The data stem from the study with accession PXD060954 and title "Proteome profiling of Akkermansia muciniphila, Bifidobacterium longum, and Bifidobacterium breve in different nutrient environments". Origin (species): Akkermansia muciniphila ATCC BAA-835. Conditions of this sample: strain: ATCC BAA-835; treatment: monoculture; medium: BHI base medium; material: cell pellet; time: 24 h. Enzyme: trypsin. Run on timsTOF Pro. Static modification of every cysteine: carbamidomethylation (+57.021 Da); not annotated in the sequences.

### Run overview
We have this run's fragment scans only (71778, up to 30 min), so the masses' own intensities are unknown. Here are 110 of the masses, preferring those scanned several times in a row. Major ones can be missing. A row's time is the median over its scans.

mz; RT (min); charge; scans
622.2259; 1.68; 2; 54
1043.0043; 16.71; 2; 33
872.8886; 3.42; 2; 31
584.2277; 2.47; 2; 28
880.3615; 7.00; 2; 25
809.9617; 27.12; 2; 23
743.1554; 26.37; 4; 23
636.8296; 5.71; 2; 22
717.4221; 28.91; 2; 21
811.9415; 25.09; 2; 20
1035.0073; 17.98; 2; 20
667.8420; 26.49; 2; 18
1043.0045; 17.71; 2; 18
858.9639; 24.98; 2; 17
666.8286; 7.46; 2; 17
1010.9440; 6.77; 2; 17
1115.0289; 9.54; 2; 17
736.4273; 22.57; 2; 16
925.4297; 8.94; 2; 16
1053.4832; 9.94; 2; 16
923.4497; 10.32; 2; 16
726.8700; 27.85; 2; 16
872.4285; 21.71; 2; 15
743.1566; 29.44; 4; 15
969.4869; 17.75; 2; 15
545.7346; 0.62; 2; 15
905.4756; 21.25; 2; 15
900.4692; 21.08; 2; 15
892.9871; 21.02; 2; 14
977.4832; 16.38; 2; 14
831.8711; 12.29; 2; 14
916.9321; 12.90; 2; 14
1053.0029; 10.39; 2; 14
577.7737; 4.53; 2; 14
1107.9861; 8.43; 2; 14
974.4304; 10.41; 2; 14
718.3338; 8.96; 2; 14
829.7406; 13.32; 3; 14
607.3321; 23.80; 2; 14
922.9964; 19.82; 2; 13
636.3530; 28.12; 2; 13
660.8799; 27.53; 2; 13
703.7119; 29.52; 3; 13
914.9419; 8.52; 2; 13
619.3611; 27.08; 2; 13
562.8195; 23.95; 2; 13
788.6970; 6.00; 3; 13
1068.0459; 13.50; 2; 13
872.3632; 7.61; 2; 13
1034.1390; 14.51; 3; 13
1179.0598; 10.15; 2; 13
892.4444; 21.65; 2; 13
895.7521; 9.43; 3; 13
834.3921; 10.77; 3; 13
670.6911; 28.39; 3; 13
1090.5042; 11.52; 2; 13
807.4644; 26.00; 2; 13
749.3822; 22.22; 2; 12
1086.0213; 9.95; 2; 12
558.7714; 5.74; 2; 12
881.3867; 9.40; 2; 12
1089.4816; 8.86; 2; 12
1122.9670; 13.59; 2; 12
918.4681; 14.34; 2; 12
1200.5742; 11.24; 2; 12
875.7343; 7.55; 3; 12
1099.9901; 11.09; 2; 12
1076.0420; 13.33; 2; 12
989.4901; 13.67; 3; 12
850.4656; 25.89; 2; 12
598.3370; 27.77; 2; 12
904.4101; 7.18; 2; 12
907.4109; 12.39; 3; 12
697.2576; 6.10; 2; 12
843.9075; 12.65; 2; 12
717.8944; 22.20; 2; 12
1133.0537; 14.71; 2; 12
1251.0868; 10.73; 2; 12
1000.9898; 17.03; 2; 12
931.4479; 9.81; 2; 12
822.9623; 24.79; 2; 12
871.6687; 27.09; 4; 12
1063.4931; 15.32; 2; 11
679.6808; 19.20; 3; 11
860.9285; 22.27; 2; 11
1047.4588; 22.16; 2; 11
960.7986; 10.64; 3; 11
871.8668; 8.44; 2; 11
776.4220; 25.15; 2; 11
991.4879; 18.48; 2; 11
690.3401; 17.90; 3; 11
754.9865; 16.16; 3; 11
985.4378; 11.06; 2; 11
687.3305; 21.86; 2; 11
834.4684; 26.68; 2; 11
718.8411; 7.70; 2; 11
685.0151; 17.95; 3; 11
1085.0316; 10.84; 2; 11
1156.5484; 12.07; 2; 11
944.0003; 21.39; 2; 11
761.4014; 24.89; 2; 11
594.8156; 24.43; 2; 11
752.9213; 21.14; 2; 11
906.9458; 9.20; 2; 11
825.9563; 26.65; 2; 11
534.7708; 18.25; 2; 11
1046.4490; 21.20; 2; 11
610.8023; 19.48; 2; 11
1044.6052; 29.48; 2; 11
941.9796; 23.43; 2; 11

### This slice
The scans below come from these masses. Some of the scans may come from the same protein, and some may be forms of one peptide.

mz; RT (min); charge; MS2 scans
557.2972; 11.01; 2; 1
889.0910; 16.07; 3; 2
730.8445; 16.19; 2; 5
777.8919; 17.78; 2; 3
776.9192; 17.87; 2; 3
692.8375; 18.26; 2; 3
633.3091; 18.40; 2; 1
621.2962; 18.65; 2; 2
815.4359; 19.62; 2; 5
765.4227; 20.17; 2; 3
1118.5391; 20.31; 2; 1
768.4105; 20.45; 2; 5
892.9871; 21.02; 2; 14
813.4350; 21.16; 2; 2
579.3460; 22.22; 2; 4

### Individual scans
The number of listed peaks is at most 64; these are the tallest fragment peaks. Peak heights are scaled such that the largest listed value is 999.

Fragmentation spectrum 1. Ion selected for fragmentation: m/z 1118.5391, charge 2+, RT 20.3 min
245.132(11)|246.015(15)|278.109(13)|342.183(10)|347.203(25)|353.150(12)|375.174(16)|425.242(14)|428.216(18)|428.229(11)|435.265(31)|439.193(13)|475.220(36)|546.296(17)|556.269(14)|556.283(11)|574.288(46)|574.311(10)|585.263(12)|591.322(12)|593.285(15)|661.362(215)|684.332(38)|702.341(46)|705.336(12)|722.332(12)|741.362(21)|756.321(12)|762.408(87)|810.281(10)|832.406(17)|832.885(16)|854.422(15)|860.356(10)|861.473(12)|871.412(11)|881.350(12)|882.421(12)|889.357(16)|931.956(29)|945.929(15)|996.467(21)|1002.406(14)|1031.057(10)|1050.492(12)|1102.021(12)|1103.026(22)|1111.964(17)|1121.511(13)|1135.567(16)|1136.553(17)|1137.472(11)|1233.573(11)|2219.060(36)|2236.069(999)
Possible identities: {"MLETVQGEGGVNCVTPEFLR": "99%"}
From: Acetylornithine and succinylornithine aminotransferase (Amuc_0872, B2UQH0)
Interpreted peaks: 245.132 (b(2)), 435.265 (y(3)), 475.220 (b(4)), 546.296 (y(4)-H2O), 556.283 (b(5)-H2O), 574.288 (b(5)), 661.362 (y(5)), 684.332 (b(6)-H2O), 702.341 (b(6)), 741.362 (b(7)-H2O), 762.408 (y(6)), 861.473 (y(7)), 931.956 (y(17)^2), 996.467 (y(18)^2), 1135.567 (y(9)), 2236.069 (precursor)

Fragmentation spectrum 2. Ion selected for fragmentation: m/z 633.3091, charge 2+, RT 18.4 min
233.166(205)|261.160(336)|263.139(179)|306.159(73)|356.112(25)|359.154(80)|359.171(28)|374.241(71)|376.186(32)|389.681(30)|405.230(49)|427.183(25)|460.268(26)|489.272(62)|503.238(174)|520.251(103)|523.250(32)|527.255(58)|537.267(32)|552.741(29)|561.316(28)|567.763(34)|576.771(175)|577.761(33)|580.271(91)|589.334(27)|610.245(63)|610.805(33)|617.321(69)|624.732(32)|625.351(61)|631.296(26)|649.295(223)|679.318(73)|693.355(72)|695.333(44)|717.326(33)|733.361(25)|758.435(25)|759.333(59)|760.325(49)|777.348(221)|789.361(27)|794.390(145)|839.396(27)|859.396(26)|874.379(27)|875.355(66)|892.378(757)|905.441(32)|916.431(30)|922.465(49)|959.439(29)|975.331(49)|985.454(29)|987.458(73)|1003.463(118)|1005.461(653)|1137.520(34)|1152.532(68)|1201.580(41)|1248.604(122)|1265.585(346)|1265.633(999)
Possible identities: {"LFLDQEDVMR": "99%"}
From: Miro domain protein (Amuc_1762, B2UMM4)
Interpreted peaks: 233.166 (a(2)), 261.160 (b(2)), 306.159 (y(2)), 374.241 (b(3)), 376.186 (internal FLD), 405.230 (y(3)), 489.272 (b(4)), 503.238 (y(8)^2), 520.251 (y(4)), 567.763 (y(9)-H2O^2), 576.771 (y(9)^2), 589.334 (a(5)), 617.321 (b(5)), 631.296 (y(5)-H2O), 649.295 (y(5)), 759.333 (y(6)-H2O), 760.325 (y(6)-NH3), 777.348 (y(6)), 874.379 (y(7)-H2O), 875.355 (y(7)-NH3), 892.378 (y(7)), 987.458 (y(8)-H2O), 1005.461 (y(8)), 1152.532 (y(9))

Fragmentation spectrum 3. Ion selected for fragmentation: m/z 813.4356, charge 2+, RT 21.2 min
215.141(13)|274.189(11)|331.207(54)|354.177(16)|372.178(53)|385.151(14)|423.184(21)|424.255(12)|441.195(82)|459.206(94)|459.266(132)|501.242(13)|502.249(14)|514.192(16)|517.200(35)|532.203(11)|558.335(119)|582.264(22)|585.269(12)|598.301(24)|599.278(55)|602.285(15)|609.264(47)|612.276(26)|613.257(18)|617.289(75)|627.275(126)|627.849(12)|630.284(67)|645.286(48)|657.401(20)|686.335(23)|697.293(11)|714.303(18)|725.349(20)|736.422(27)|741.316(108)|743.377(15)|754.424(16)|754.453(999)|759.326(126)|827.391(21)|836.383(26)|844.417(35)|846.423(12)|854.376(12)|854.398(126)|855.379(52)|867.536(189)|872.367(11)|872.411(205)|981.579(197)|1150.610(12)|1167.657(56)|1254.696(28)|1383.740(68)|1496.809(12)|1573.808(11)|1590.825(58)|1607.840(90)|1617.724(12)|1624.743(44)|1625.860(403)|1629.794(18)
Possible identities: {"EIESWNLPVVQGVR": "99%"}
From: Acetylornithine and succinylornithine aminotransferase (Amuc_0872, B2UQH0)
Interpreted peaks: 215.141 (a(2)), 274.189 (y(2)), 331.207 (y(3)), 372.178 (b(3)), 424.255 (internal NLPV), 441.195 (b(4)-H2O), 459.206 (b(4)), 459.266 (y(4)), 501.242 (internal SWNL), 517.200 (internal ESWN), 558.335 (y(5)), 617.289 (a(5)), 627.275 (b(5)-H2O), 627.849 (y(11)^2), 645.286 (b(5)), 657.401 (y(6)), 741.316 (b(6)-H2O), 754.453 (y(7)), 759.326 (b(6)), 844.417 (a(7)), 854.398 (b(7)-H2O), 855.379 (b(7)-NH3), 867.536 (y(8)), 872.411 (b(7)), 981.579 (y(9)), 1167.657 (y(10)), 1254.696 (y(11)), 1383.740 (y(12)), 1496.809 (y(13)), 1625.860 (precursor)

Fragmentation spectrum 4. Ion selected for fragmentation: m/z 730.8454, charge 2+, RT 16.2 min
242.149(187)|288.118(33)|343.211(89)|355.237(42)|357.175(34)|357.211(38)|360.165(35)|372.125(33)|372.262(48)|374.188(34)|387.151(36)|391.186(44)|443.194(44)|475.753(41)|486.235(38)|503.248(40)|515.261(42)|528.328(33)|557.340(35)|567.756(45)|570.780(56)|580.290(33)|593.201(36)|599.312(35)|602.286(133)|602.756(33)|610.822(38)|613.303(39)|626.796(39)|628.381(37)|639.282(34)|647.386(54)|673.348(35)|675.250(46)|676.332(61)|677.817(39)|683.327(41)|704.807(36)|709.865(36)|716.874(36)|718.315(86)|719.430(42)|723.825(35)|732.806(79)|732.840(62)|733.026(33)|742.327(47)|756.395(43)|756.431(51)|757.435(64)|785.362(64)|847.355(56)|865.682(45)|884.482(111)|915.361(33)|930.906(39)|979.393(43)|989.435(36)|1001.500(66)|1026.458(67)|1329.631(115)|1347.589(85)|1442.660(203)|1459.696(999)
Possible identities: {"IQLQMEDEMPAR": "90%"}
From: Miro domain protein (Amuc_1762, B2UMM4)
Interpreted peaks: 242.149 (b(2)), 343.211 (y(3)), 355.237 (b(3)), 718.315 (y(6)), 847.355 (y(7)), 1347.589 (y(11))

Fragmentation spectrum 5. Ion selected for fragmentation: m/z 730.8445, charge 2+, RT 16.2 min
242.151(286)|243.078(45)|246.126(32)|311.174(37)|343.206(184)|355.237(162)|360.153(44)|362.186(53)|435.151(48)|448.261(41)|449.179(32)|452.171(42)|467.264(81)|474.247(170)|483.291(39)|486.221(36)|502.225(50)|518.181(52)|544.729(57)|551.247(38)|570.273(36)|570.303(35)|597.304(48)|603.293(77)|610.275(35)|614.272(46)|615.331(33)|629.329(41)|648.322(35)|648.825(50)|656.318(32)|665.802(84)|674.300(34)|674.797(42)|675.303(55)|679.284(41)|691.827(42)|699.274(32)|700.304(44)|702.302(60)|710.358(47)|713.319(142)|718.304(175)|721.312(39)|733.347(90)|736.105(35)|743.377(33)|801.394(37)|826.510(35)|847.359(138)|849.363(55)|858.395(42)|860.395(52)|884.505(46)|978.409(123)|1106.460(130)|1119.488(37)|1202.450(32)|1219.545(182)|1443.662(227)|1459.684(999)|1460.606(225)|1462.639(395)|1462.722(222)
The same precursor as scan 4 and at about the same time. The peaks in common include scan 4's b(2), b(3), y(3) and y(7).
Possible identities: {"IQLQMEDEMPAR": "99%"}
From: Miro domain protein (Amuc_1762, B2UMM4)
Interpreted peaks: 242.151 (b(2)), 343.206 (y(3)), 355.237 (b(3)), 474.247 (y(4)), 483.291 (b(4)), 544.729 (y(9)-H2O^2), 597.304 (b(5)-NH3), 603.293 (y(5)), 610.275 (y(10)^2), 665.802 (y(11)-NH3^2), 674.300 (y(11)^2), 674.797 (y(11)^2+i), 675.303 (y(11)^2+2i), 700.304 (y(6)-H2O), 743.377 (b(6)), 847.359 (y(7)), 858.395 (b(7)), 978.409 (y(8)), 1106.460 (y(9)), 1219.545 (y(10))

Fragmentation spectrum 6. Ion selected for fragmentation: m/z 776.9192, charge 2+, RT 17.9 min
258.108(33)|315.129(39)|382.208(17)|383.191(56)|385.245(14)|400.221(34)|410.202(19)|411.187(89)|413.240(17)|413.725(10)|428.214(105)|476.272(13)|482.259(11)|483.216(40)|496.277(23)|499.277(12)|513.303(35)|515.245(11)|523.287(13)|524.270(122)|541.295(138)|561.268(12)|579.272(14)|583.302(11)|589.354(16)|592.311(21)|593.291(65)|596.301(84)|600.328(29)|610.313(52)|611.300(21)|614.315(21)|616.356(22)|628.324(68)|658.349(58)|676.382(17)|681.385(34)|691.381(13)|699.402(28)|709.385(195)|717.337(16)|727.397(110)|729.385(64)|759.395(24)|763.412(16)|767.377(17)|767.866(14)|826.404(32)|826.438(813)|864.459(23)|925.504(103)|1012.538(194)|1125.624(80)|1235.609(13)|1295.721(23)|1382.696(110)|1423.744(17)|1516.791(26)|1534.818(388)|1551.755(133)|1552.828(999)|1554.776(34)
Possible identities: {"QEGLLSVPAGPETVR": "99%"}
From: Acetylornithine and succinylornithine aminotransferase (Amuc_0872, B2UQH0)
Interpreted peaks: 258.108 (b(2)), 315.129 (b(3)), 410.202 (b(4)-H2O), 411.187 (b(4)-NH3), 413.240 (internal EGLL), 413.725 (y(8)^2), 428.214 (b(4)), 513.303 (a(5)), 523.287 (b(5)-H2O), 524.270 (b(5)-NH3), 541.295 (b(5)), 600.328 (a(6)), 610.313 (b(6)-H2O), 611.300 (b(6)-NH3), 628.324 (b(6)), 658.349 (y(6)), 699.402 (a(7)), 709.385 (b(7)-H2O), 727.397 (b(7)), 729.385 (y(7)), 826.438 (y(8)), 925.504 (y(9)), 1012.538 (y(10)), 1125.624 (y(11)), 1295.721 (y(13)), 1552.828 (precursor)
Likely co-fragmented peptide: GLFQDQTSSLSEIK, charge 2, m/z 776.90; its peaks: 476.272 (y(4)), 561.268 (b(5)), 589.354 (y(5)), 676.382 (y(6)), 763.412 (y(7)), 864.459 (y(8)), 1235.609 (y(11))

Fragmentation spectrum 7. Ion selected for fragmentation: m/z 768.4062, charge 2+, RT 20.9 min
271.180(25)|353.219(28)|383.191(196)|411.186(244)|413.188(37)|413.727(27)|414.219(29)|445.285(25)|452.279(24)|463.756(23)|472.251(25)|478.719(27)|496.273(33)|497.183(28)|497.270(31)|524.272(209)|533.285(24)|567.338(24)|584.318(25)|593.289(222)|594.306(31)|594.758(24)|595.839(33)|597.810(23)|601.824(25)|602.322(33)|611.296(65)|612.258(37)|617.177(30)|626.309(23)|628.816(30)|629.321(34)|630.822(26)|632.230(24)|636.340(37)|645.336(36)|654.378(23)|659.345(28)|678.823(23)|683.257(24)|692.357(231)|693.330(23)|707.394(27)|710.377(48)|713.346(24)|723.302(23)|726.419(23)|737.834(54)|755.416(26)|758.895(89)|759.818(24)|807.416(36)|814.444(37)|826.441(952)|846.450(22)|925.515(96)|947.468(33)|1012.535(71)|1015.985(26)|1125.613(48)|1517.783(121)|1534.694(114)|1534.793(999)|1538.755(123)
Relative to scan 6, the neutral mass is about 17.03 Da lighter. Recurring here: that scan's y(8), y(8)^2, y(9), y(10) and y(11). Moved by the same mass: that scan's b(4) to 411.186, b(5) to 524.272, b(6) to 611.296, b(7) to 710.377.
Possible identities: {"[Gln->pyro-Glu]-QEGLLSVPAGPETVR": "90%"}
From: Acetylornithine and succinylornithine aminotransferase (Amuc_0872, B2UQH0)
Interpreted peaks: 383.191 (a(4)), 411.186 (b(4)), 413.727 (y(8)^2), 496.273 (a(5)), 524.272 (b(5)), 593.289 (b(6)-H2O), 611.296 (b(6)), 692.357 (b(7)-H2O), 710.377 (b(7)), 807.416 (b(8)), 826.441 (y(8)), 925.515 (y(9)), 1012.535 (y(10)), 1125.613 (y(11))

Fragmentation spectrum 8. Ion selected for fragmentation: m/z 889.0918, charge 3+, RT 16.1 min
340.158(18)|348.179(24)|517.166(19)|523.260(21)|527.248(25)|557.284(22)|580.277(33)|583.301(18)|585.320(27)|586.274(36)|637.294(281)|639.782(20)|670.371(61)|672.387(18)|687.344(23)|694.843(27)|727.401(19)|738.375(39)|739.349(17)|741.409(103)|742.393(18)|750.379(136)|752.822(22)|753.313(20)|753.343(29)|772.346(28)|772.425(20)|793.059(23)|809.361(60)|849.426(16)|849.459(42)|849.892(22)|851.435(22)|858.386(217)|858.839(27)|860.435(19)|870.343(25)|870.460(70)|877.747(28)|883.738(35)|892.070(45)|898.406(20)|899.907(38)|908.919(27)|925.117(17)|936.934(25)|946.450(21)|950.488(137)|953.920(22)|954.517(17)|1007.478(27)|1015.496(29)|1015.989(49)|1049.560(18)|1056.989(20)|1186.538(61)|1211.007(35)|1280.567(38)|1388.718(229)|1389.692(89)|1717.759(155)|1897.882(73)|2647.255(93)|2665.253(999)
Possible identities: {"KVEEALAECCSPQNVTVIGMTGSGK": "99%"}
From: Miro domain protein (Amuc_1762, B2UMM4)
Interpreted peaks: 340.158 (internal PQN), 348.179 (y(4)), 557.284 (b(5)), 580.277 (y(6)), 637.294 (y(7)), 670.371 (b(6)), 738.375 (y(15)^2), 741.409 (b(7)), 750.379 (y(8)), 849.459 (y(9)), 858.386 (b(15)^2), 870.460 (b(8)), 898.406 (y(17)^2), 899.907 (b(16)-H2O^2), 908.919 (b(16)^2), 950.488 (y(10)), 953.920 (y(18)-H2O^2), 1049.560 (y(11)), 1388.718 (y(14)), 1897.882 (b(17)-H2O), 2665.253 (precursor)

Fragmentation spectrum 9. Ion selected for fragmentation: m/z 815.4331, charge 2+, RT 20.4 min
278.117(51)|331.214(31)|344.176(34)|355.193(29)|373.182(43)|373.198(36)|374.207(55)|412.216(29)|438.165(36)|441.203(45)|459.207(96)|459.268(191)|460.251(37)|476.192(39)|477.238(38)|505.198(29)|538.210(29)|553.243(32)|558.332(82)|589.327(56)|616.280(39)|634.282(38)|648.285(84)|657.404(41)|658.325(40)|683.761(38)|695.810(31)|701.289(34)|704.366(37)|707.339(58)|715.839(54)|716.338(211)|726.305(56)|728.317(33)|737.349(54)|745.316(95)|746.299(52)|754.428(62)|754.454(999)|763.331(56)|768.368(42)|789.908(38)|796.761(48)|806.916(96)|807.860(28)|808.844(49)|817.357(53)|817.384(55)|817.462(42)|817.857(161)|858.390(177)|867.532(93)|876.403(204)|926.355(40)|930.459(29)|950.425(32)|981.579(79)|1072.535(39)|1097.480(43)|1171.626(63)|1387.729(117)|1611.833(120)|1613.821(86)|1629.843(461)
Against scan 3, this peptide measures about 3.99 Da heavier. Recurring here: that scan's b(4), y(3), y(4), y(5), y(6), y(7), y(8) and y(9). Moved by the same mass: scan 3's b(6) to 763.331, b(7) to 876.403, y(12) to 1387.729.
Possible identities: {"EIESW[Trp->Kynurenin]NLPVVQGVR": "90%"}
From: Acetylornithine and succinylornithine aminotransferase (Amuc_0872, B2UQH0)
Interpreted peaks: 331.214 (y(3)), 344.176 (a(3)), 441.203 (b(4)-H2O), 459.207 (b(4)), 459.268 (y(4)), 558.332 (y(5)), 657.404 (y(6)), 745.316 (b(6)-H2O), 746.299 (b(6)-NH3), 754.454 (y(7)), 763.331 (b(6)), 806.916 (precursor-NH3^2), 858.390 (b(7)-H2O), 867.532 (y(8)), 876.403 (b(7)), 981.579 (y(9)), 1072.535 (b(9)), 1387.729 (y(12))

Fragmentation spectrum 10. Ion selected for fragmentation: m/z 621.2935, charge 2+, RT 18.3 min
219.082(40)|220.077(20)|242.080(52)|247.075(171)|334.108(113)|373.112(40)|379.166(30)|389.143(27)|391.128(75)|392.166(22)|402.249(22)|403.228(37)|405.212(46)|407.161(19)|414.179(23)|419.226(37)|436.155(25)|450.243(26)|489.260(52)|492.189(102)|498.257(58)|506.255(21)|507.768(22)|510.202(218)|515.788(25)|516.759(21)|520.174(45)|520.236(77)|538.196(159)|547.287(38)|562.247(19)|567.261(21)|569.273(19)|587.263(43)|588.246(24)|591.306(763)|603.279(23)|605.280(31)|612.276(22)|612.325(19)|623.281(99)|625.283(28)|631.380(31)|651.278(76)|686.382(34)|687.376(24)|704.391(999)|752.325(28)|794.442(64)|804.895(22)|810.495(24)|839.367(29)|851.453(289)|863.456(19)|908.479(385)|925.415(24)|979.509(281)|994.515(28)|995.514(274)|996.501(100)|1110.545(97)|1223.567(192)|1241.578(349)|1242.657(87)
Possible identities: {"MDSGFLTSIDR": "99%"}
From: Miro domain protein (Amuc_1762, B2UMM4)
Interpreted peaks: 219.082 (a(2)), 247.075 (b(2)), 334.108 (b(3)), 373.112 (b(4)-H2O), 391.128 (b(4)), 403.228 (y(3)), 405.212 (internal SGFL), 419.226 (internal GFLT), 489.260 (y(9)-H2O^2), 498.257 (y(9)^2), 510.202 (a(5)), 538.196 (b(5)), 591.306 (y(5)), 623.281 (a(6)), 651.278 (b(6)), 686.382 (y(6)-H2O), 687.376 (y(6)-NH3), 704.391 (y(6)), 752.325 (b(7)), 839.367 (b(8)), 851.453 (y(7)), 908.479 (y(8)), 995.514 (y(9)), 1110.545 (y(10)), 1241.578 (precursor)

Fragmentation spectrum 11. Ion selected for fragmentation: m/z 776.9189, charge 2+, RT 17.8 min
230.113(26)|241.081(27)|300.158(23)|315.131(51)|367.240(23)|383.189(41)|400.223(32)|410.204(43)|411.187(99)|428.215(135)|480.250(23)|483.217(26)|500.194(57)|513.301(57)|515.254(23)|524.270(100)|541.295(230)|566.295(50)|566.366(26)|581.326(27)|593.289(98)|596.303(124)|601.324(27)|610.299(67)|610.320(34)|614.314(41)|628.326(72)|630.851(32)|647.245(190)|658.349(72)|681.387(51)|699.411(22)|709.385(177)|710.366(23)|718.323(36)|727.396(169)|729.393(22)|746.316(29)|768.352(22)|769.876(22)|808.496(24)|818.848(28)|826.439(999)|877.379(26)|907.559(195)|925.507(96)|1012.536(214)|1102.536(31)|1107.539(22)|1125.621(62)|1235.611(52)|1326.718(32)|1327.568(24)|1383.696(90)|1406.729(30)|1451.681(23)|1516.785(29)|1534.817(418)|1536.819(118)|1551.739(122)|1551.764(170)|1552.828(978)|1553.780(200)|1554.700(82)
Same precursor as scan 6 and at about the same time. Recurring here: that scan's b(6), b(7), y(6), y(7), y(8), y(9), y(10) and y(11).
Possible identities: {"QEGLLSVPAGPETVR": "99%"}
From: Acetylornithine and succinylornithine aminotransferase (Amuc_0872, B2UQH0)
Interpreted peaks: 230.113 (a(2)), 241.081 (b(2)-NH3), 315.131 (b(3)), 410.204 (b(4)-H2O), 411.187 (b(4)-NH3), 428.215 (b(4)), 513.301 (a(5)), 524.270 (b(5)-NH3), 541.295 (b(5)), 601.324 (y(5)), 610.320 (b(6)-H2O), 628.326 (b(6)), 658.349 (y(6)), 709.385 (b(7)-H2O), 710.366 (b(7)-NH3), 727.396 (b(7)), 729.393 (y(7)), 826.439 (y(8)), 925.507 (y(9)), 1012.536 (y(10)), 1125.621 (y(11)), 1552.828 (precursor)

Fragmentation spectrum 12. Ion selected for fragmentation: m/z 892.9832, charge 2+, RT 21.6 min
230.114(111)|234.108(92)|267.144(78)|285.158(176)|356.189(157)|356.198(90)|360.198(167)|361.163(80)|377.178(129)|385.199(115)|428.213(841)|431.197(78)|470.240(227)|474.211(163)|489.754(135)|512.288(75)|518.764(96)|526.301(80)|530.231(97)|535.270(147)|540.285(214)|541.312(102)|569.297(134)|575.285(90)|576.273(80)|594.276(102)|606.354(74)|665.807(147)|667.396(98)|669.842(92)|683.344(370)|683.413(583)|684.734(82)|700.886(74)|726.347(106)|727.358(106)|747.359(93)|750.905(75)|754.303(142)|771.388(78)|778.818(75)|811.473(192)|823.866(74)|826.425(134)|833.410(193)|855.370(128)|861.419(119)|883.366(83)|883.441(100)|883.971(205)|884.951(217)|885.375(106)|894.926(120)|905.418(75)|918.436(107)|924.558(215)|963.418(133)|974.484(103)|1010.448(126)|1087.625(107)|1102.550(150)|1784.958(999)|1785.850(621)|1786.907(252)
Possible identities: {"GQVAGGVEYLQPLLNAR": "99%"}
From: Miro domain protein (Amuc_1762, B2UMM4)
Interpreted peaks: 267.144 (b(3)-H2O), 285.158 (b(3)), 356.189 (b(4)), 360.198 (y(3)), 470.240 (b(6)), 569.297 (b(7)), 683.413 (y(6)), 750.905 (y(14)^2), 811.473 (y(7)), 833.410 (a(9)), 861.419 (b(9)), 883.971 (precursor-H2O^2), 924.558 (y(8)), 974.484 (b(10)), 1087.625 (y(9)), 1102.550 (b(11)), 1784.958 (precursor)

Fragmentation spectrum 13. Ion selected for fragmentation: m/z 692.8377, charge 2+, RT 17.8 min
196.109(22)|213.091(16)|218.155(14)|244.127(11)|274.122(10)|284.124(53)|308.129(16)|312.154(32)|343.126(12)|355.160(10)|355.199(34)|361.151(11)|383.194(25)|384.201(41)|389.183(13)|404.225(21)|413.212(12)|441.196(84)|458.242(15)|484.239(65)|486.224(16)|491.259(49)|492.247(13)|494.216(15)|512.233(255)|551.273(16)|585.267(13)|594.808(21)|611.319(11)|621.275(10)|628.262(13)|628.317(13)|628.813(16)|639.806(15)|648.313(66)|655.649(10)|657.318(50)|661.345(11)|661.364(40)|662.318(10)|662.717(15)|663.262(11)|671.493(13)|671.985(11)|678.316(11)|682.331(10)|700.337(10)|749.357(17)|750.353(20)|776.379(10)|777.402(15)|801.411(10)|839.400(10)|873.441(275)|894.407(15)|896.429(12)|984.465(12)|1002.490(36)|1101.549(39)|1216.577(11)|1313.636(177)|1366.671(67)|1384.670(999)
Possible identities: {"APDVEPDGISWAK": "99%"}
From: Acetylornithine and succinylornithine aminotransferase (Amuc_0872, B2UQH0)
Interpreted peaks: 284.124 (b(3)), 312.154 (internal PDV), 383.194 (b(4)), 404.225 (y(3)), 441.196 (internal PDVE), 484.239 (a(5)), 491.259 (y(4)), 494.216 (b(5)-H2O), 512.233 (b(5)), 551.273 (y(10)^2), 648.313 (y(12)-H2O^2), 657.318 (y(12)^2), 661.364 (y(6)), 776.379 (y(7)), 873.441 (y(8)), 894.407 (b(9)), 984.465 (y(9)-H2O), 1002.490 (y(9)), 1101.549 (y(10)), 1216.577 (y(11)), 1313.636 (y(12)), 1384.670 (precursor)

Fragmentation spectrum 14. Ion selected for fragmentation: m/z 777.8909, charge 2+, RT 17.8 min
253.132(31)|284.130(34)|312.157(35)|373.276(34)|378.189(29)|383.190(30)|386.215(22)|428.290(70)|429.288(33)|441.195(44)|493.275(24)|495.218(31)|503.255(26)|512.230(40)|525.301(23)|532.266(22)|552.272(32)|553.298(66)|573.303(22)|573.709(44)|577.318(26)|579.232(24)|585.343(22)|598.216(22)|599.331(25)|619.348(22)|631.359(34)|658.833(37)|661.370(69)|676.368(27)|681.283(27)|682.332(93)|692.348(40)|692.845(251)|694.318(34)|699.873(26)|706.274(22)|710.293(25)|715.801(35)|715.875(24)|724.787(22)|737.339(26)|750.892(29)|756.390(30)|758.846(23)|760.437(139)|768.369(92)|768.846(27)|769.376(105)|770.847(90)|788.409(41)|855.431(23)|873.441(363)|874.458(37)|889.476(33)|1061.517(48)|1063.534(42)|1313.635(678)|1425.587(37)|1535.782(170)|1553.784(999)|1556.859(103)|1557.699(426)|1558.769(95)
Relative to scan 13, this peptide measures about 170.11 Da heavier. Shared peaks include scan 13's y(6), y(8) and y(12). Moved by the same mass: that scan's b(4) to 553.298 (b(6) here), b(5) to 682.332 (b(7) here).
Possible identities: {"AVAPDVEPDGISWAK": "90%"}
From: Acetylornithine and succinylornithine aminotransferase (Amuc_0872, B2UQH0)
Interpreted peaks: 312.157 (internal PDV), 383.190 (internal VAPD), 441.195 (internal PDVE), 525.301 (a(6)), 553.298 (b(6)), 661.370 (y(6)), 682.332 (b(7)), 692.845 (y(13)^2), 769.376 (precursor-NH3^2), 855.431 (y(8)-H2O), 873.441 (y(8)), 1313.635 (y(12))

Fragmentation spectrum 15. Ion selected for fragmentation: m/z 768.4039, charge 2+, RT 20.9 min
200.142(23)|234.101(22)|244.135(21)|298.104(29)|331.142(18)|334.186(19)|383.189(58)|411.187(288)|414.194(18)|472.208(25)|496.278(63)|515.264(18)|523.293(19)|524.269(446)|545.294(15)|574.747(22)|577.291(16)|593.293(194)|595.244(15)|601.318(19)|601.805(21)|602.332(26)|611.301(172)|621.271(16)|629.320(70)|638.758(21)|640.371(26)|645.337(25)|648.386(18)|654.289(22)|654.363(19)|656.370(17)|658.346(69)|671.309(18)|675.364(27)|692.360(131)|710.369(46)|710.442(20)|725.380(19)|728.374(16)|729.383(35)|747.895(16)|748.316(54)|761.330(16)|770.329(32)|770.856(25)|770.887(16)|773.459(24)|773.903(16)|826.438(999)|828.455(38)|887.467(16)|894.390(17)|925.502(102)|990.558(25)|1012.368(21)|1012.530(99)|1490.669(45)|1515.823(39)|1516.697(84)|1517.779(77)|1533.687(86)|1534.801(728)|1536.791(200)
Same precursor as scan 7 and at about the same time. Recurring here: scan 7's b(4), b(5), b(6), b(7), y(8), y(9) and y(10).
Possible identities: {"[Gln->pyro-Glu]-QEGLLSVPAGPETVR": "99%"}
From: Acetylornithine and succinylornithine aminotransferase (Amuc_0872, B2UQH0)
Interpreted peaks: 298.104 (b(3)), 383.189 (a(4)), 411.187 (b(4)), 524.269 (b(5)), 593.293 (b(6)-H2O), 611.301 (b(6)), 658.346 (y(6)), 692.360 (b(7)-H2O), 710.369 (b(7)), 729.383 (y(7)), 826.438 (y(8)), 925.502 (y(9)), 1012.530 (y(10))

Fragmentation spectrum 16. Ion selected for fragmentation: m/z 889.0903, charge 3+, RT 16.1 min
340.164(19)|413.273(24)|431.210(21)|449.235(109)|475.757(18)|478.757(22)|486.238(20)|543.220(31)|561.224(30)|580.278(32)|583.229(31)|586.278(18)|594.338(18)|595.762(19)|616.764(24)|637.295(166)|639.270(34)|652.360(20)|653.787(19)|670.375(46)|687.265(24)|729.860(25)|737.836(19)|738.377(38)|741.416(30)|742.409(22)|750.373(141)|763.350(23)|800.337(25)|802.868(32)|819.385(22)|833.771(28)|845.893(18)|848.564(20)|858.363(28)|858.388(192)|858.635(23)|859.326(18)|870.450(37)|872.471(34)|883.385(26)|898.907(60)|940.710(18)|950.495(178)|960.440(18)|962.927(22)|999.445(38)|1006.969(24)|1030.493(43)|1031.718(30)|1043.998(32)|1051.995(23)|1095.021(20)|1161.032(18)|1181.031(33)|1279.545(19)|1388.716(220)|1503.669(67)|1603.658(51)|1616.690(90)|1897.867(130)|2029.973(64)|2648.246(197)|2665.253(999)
Same precursor as scan 8 and at about the same time. Shared peaks include scan 8's b(8), b(15)^2, y(6), y(7), y(8), y(10), y(14) and y(15)^2.
Possible identities: {"KVEEALAECCSPQNVTVIGMTGSGK": "99%"}
From: Miro domain protein (Amuc_1762, B2UMM4)
Interpreted peaks: 413.273 (internal VTVI), 449.235 (y(5)), 475.757 (y(10)^2), 580.278 (y(6)), 595.762 (b(10)^2), 637.295 (y(7)), 639.270 (b(11)^2), 652.360 (b(6)-H2O), 670.375 (b(6)), 729.860 (y(15)-NH3^2), 738.377 (y(15)^2), 741.416 (b(7)), 750.373 (y(8)), 800.337 (b(14)-NH3^2), 858.388 (b(15)^2), 870.450 (b(8)), 950.495 (y(10)), 962.927 (y(18)^2), 1030.493 (b(9)), 1388.716 (y(14)), 1616.690 (b(14)), 1897.867 (b(17)-H2O), 2665.253 (precursor)

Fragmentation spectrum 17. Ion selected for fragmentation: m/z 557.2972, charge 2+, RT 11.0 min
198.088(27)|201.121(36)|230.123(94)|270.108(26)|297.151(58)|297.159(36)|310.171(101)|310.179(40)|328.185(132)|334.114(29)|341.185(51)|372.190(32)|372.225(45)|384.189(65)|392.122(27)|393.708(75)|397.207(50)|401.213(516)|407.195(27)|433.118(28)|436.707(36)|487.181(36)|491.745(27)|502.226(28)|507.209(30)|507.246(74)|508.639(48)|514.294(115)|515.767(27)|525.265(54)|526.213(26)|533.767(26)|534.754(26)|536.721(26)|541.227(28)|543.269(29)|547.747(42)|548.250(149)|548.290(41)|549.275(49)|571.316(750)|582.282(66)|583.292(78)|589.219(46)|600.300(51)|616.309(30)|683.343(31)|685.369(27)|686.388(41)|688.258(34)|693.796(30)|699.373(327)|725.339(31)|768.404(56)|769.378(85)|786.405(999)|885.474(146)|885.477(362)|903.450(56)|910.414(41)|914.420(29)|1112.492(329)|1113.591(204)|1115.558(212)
Possible identities: {"EVVSQGLPER": "99%"}
From: Acetylornithine and succinylornithine aminotransferase (Amuc_0872, B2UQH0)
Interpreted peaks: 201.121 (a(2)), 310.179 (b(3)-H2O), 328.185 (b(3)), 341.185 (y(6)-H2O^2), 384.189 (y(3)-NH3), 393.708 (y(7)^2), 397.207 (b(4)-H2O), 401.213 (y(3)), 514.294 (y(4)), 525.265 (b(5)-H2O), 543.269 (b(5)), 548.290 (precursor-H2O^2), 571.316 (y(5)), 582.282 (b(6)-H2O), 600.300 (b(6)), 699.373 (y(6)), 768.404 (y(7)-H2O), 769.378 (y(7)-NH3), 786.405 (y(7)), 885.477 (y(8))

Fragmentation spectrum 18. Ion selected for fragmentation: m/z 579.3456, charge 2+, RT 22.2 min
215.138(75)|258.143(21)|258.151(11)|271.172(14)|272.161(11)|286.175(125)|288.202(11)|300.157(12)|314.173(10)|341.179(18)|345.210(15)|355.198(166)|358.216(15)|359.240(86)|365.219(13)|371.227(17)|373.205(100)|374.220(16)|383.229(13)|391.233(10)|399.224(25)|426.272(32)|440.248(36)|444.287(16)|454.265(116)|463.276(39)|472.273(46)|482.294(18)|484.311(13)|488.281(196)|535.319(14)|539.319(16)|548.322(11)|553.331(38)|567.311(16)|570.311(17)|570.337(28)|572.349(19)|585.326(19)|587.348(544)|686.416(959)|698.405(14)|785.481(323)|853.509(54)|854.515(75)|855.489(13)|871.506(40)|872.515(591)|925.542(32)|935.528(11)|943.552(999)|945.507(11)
Possible identities: {"TIASVVVEALR": "99%"}
From: Acetylornithine and succinylornithine aminotransferase (Amuc_0872, B2UQH0)
Interpreted peaks: 215.138 (b(2)), 258.143 (internal ASV), 271.172 (y(2)-NH3), 272.161 (internal IAS), 286.175 (b(3)), 288.202 (y(2)), 345.210 (a(4)), 355.198 (b(4)-H2O), 359.240 (y(3)), 371.227 (internal IASV), 373.205 (b(4)), 399.224 (internal VVEA), 454.265 (b(5)-H2O), 463.276 (y(9)-H2O^2), 472.273 (b(5)), 488.281 (y(4)), 553.331 (b(6)-H2O), 570.337 (precursor-H2O^2), 587.348 (y(5)), 686.416 (y(6)), 785.481 (y(7)), 855.489 (y(8)-NH3), 872.515 (y(8)), 925.542 (y(9)-H2O), 943.552 (y(9))

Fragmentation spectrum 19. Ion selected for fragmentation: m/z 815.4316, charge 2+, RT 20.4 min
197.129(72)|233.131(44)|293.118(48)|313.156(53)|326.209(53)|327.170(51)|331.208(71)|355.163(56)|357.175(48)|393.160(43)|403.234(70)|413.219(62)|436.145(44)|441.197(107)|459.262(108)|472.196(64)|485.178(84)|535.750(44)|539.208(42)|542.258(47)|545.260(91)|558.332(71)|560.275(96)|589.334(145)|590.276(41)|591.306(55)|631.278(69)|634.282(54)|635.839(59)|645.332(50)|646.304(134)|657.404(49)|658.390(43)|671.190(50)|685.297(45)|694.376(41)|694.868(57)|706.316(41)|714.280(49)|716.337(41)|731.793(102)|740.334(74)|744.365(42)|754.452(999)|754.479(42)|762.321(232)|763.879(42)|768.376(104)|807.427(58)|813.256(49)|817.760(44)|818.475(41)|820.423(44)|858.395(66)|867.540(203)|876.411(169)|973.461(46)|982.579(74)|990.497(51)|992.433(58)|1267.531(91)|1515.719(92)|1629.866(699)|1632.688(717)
The same precursor as scan 9 and at about the same time. Recurring here: that scan's b(7), y(3), y(4), y(5), y(6), y(7) and y(8).
Possible identities: {"EIESW[Trp->Kynurenin]NLPVVQGVR": "90%"}
From: Acetylornithine and succinylornithine aminotransferase (Amuc_0872, B2UQH0)
Interpreted peaks: 331.208 (y(3)), 441.197 (b(4)-H2O), 459.262 (y(4)), 558.332 (y(5)), 631.278 (b(5)-H2O), 657.404 (y(6)), 694.376 (y(12)^2), 754.452 (y(7)), 858.395 (b(7)-H2O), 867.540 (y(8)), 876.411 (b(7)), 973.461 (b(8)), 1629.866 (precursor)

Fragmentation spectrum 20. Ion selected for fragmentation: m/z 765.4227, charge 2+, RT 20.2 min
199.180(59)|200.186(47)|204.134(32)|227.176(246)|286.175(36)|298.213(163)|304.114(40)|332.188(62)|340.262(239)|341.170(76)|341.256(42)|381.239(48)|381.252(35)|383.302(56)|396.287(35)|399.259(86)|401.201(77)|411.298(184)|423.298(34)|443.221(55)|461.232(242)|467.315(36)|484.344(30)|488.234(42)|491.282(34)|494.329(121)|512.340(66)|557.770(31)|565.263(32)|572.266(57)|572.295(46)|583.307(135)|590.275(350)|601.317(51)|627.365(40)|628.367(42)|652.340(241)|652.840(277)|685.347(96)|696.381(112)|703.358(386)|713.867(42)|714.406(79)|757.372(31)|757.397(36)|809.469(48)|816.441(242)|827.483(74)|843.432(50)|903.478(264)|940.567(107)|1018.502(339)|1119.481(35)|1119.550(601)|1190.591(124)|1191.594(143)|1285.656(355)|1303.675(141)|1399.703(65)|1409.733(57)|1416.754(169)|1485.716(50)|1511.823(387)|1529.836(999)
Possible identities: {"LLLATDSLLEEQGK": "99%"}
From: Miro domain protein (Amuc_1762, B2UMM4)
Interpreted peaks: 199.180 (a(2)), 204.134 (y(2)), 227.176 (b(2)), 286.175 (internal LAT), 298.213 (internal LLA), 304.114 (internal TDS), 332.188 (y(3)), 340.262 (b(3)), 383.302 (a(4)), 399.259 (internal LLAT), 401.201 (internal LATD), 411.298 (b(4)), 443.221 (y(4)-H2O), 461.232 (y(4)), 494.329 (b(5)-H2O), 512.340 (b(5)), 572.266 (y(5)-H2O), 590.275 (y(5)), 627.365 (b(6)), 652.340 (y(12)^2), 652.840 (y(12)^2+i), 685.347 (y(6)-H2O), 696.381 (b(7)-H2O), 703.358 (y(6)), 714.406 (b(7)), 809.469 (b(8)-H2O), 816.441 (y(7)), 827.483 (b(8)), 903.478 (y(8)), 940.567 (b(9)), 1018.502 (y(9)), 1119.550 (y(10)), 1190.591 (y(11)), 1191.594 (y(11)+i), 1285.656 (y(12)-H2O), 1303.675 (y(12)), 1416.754 (y(13)), 1529.836 (precursor)

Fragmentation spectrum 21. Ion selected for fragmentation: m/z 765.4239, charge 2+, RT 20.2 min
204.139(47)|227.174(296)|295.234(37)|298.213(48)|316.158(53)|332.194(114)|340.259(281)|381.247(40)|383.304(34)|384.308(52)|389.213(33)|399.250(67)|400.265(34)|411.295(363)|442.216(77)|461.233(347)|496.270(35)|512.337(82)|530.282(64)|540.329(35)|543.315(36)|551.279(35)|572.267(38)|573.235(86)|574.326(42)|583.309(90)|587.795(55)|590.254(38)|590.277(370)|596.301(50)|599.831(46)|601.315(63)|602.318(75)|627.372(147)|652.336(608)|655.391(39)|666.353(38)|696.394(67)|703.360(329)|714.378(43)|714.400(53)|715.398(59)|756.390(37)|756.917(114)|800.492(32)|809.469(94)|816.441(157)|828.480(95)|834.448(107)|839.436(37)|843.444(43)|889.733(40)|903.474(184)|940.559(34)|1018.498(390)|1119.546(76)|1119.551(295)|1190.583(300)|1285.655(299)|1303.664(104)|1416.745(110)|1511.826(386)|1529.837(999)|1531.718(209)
Same precursor as scan 20 and at about the same time. The peaks in common include that scan's y(7), y(8), y(9), y(10), y(11), y(12), y(12)^2 and y(13).
Possible identities: {"LLLATDSLLEEQGK": "99%"}
From: Miro domain protein (Amuc_1762, B2UMM4)
Interpreted peaks: 227.174 (b(2)), 298.213 (internal LLA), 332.194 (y(3)), 340.259 (b(3)), 411.295 (b(4)), 461.233 (y(4)), 512.337 (b(5)), 551.279 (y(10)-H2O^2), 572.267 (y(5)-H2O), 590.277 (y(5)), 627.372 (b(6)), 652.336 (y(12)^2), 696.394 (b(7)-H2O), 703.360 (y(6)), 714.400 (b(7)), 756.917 (precursor-NH3^2), 809.469 (b(8)-H2O), 816.441 (y(7)), 903.474 (y(8)), 940.559 (b(9)), 1018.498 (y(9)), 1119.551 (y(10)), 1190.583 (y(11)), 1285.655 (y(12)-H2O), 1303.664 (y(12)), 1416.745 (y(13)), 1529.837 (precursor)

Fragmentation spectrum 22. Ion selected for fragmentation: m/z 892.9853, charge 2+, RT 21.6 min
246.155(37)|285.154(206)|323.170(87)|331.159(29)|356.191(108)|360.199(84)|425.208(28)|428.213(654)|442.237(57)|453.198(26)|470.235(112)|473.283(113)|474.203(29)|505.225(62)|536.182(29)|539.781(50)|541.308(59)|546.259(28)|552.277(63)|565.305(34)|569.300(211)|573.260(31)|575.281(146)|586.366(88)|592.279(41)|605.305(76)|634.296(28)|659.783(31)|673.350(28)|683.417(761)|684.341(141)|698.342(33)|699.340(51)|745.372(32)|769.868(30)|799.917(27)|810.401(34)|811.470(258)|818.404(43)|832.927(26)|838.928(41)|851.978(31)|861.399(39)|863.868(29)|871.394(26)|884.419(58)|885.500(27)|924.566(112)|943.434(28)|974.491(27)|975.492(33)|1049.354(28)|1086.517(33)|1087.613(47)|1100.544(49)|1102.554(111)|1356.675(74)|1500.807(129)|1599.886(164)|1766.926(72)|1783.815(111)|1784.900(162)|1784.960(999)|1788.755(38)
Same precursor as scan 12 and at about the same time. Shared peaks include that scan's b(9), b(10), b(11), y(3), y(6), y(7), y(8) and y(9).
Possible identities: {"GQVAGGVEYLQPLLNAR": "99%"}
From: Miro domain protein (Amuc_1762, B2UMM4)
Interpreted peaks: 246.155 (y(2)), 285.154 (b(3)), 356.191 (b(4)), 360.199 (y(3)), 442.237 (a(6)), 470.235 (b(6)), 473.283 (y(4)), 541.308 (a(7)), 552.277 (b(7)-NH3), 569.300 (b(7)), 586.366 (y(5)), 683.417 (y(6)), 698.342 (b(8)), 811.470 (y(7)), 861.399 (b(9)), 924.566 (y(8)), 974.491 (b(10)), 975.492 (b(10)+i), 1087.613 (y(9)), 1102.554 (b(11)), 1500.807 (y(14)), 1599.886 (y(15)), 1784.960 (precursor)

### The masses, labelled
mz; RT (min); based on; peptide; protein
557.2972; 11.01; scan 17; EVVSQGLPER; Acetylornithine and succinylornithine aminotransferase (B2UQH0)
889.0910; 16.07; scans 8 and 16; KVEEALAECCSPQNVTVIGMTGSGK; Miro domain protein (B2UMM4)
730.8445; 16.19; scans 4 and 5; IQLQMEDEMPAR; Miro domain protein (B2UMM4)
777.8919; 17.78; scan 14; AVAPDVEPDGISWAK; Acetylornithine and succinylornithine aminotransferase (B2UQH0)
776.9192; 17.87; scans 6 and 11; QEGLLSVPAGPETVR; Acetylornithine and succinylornithine aminotransferase (B2UQH0)
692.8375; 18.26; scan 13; APDVEPDGISWAK; Acetylornithine and succinylornithine aminotransferase (B2UQH0)
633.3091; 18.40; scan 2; LFLDQEDVMR; Miro domain protein (B2UMM4)
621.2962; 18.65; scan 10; MDSGFLTSIDR; Miro domain protein (B2UMM4)
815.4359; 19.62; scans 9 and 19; EIESW[Trp->Kynurenin]NLPVVQGVR; Acetylornithine and succinylornithine aminotransferase (B2UQH0)
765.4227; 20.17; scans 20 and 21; LLLATDSLLEEQGK; Miro domain protein (B2UMM4)
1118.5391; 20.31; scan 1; MLETVQGEGGVNCVTPEFLR; Acetylornithine and succinylornithine aminotransferase (B2UQH0)
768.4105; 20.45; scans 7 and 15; [Gln->pyro-Glu]-QEGLLSVPAGPETVR; Acetylornithine and succinylornithine aminotransferase (B2UQH0)
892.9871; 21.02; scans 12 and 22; GQVAGGVEYLQPLLNAR; Miro domain protein (B2UMM4)
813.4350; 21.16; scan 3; EIESWNLPVVQGVR; Acetylornithine and succinylornithine aminotransferase (B2UQH0)
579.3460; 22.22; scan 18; TIASVVVEALR; Acetylornithine and succinylornithine aminotransferase (B2UQH0)

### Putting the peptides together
- Scans 1, 3, 6, 7, 9, 11, 13, 14, 15, 17, 18 and 19: 7 peptides of Acetylornithine and succinylornithine aminotransferase (Amuc_0872, B2UQH0). These scans cover residues 190-209, 242-256, 310-319, 330-343 and 365-390 of its 418 residues.
- Scans 2, 4, 5, 8, 10, 12, 16, 20, 21 and 22: 6 peptides of Miro domain protein (Amuc_1762, B2UMM4). These scans cover residues 38-62, 244-257, 268-278, 283-294, 421-430 and 523-539 of its 555 residues.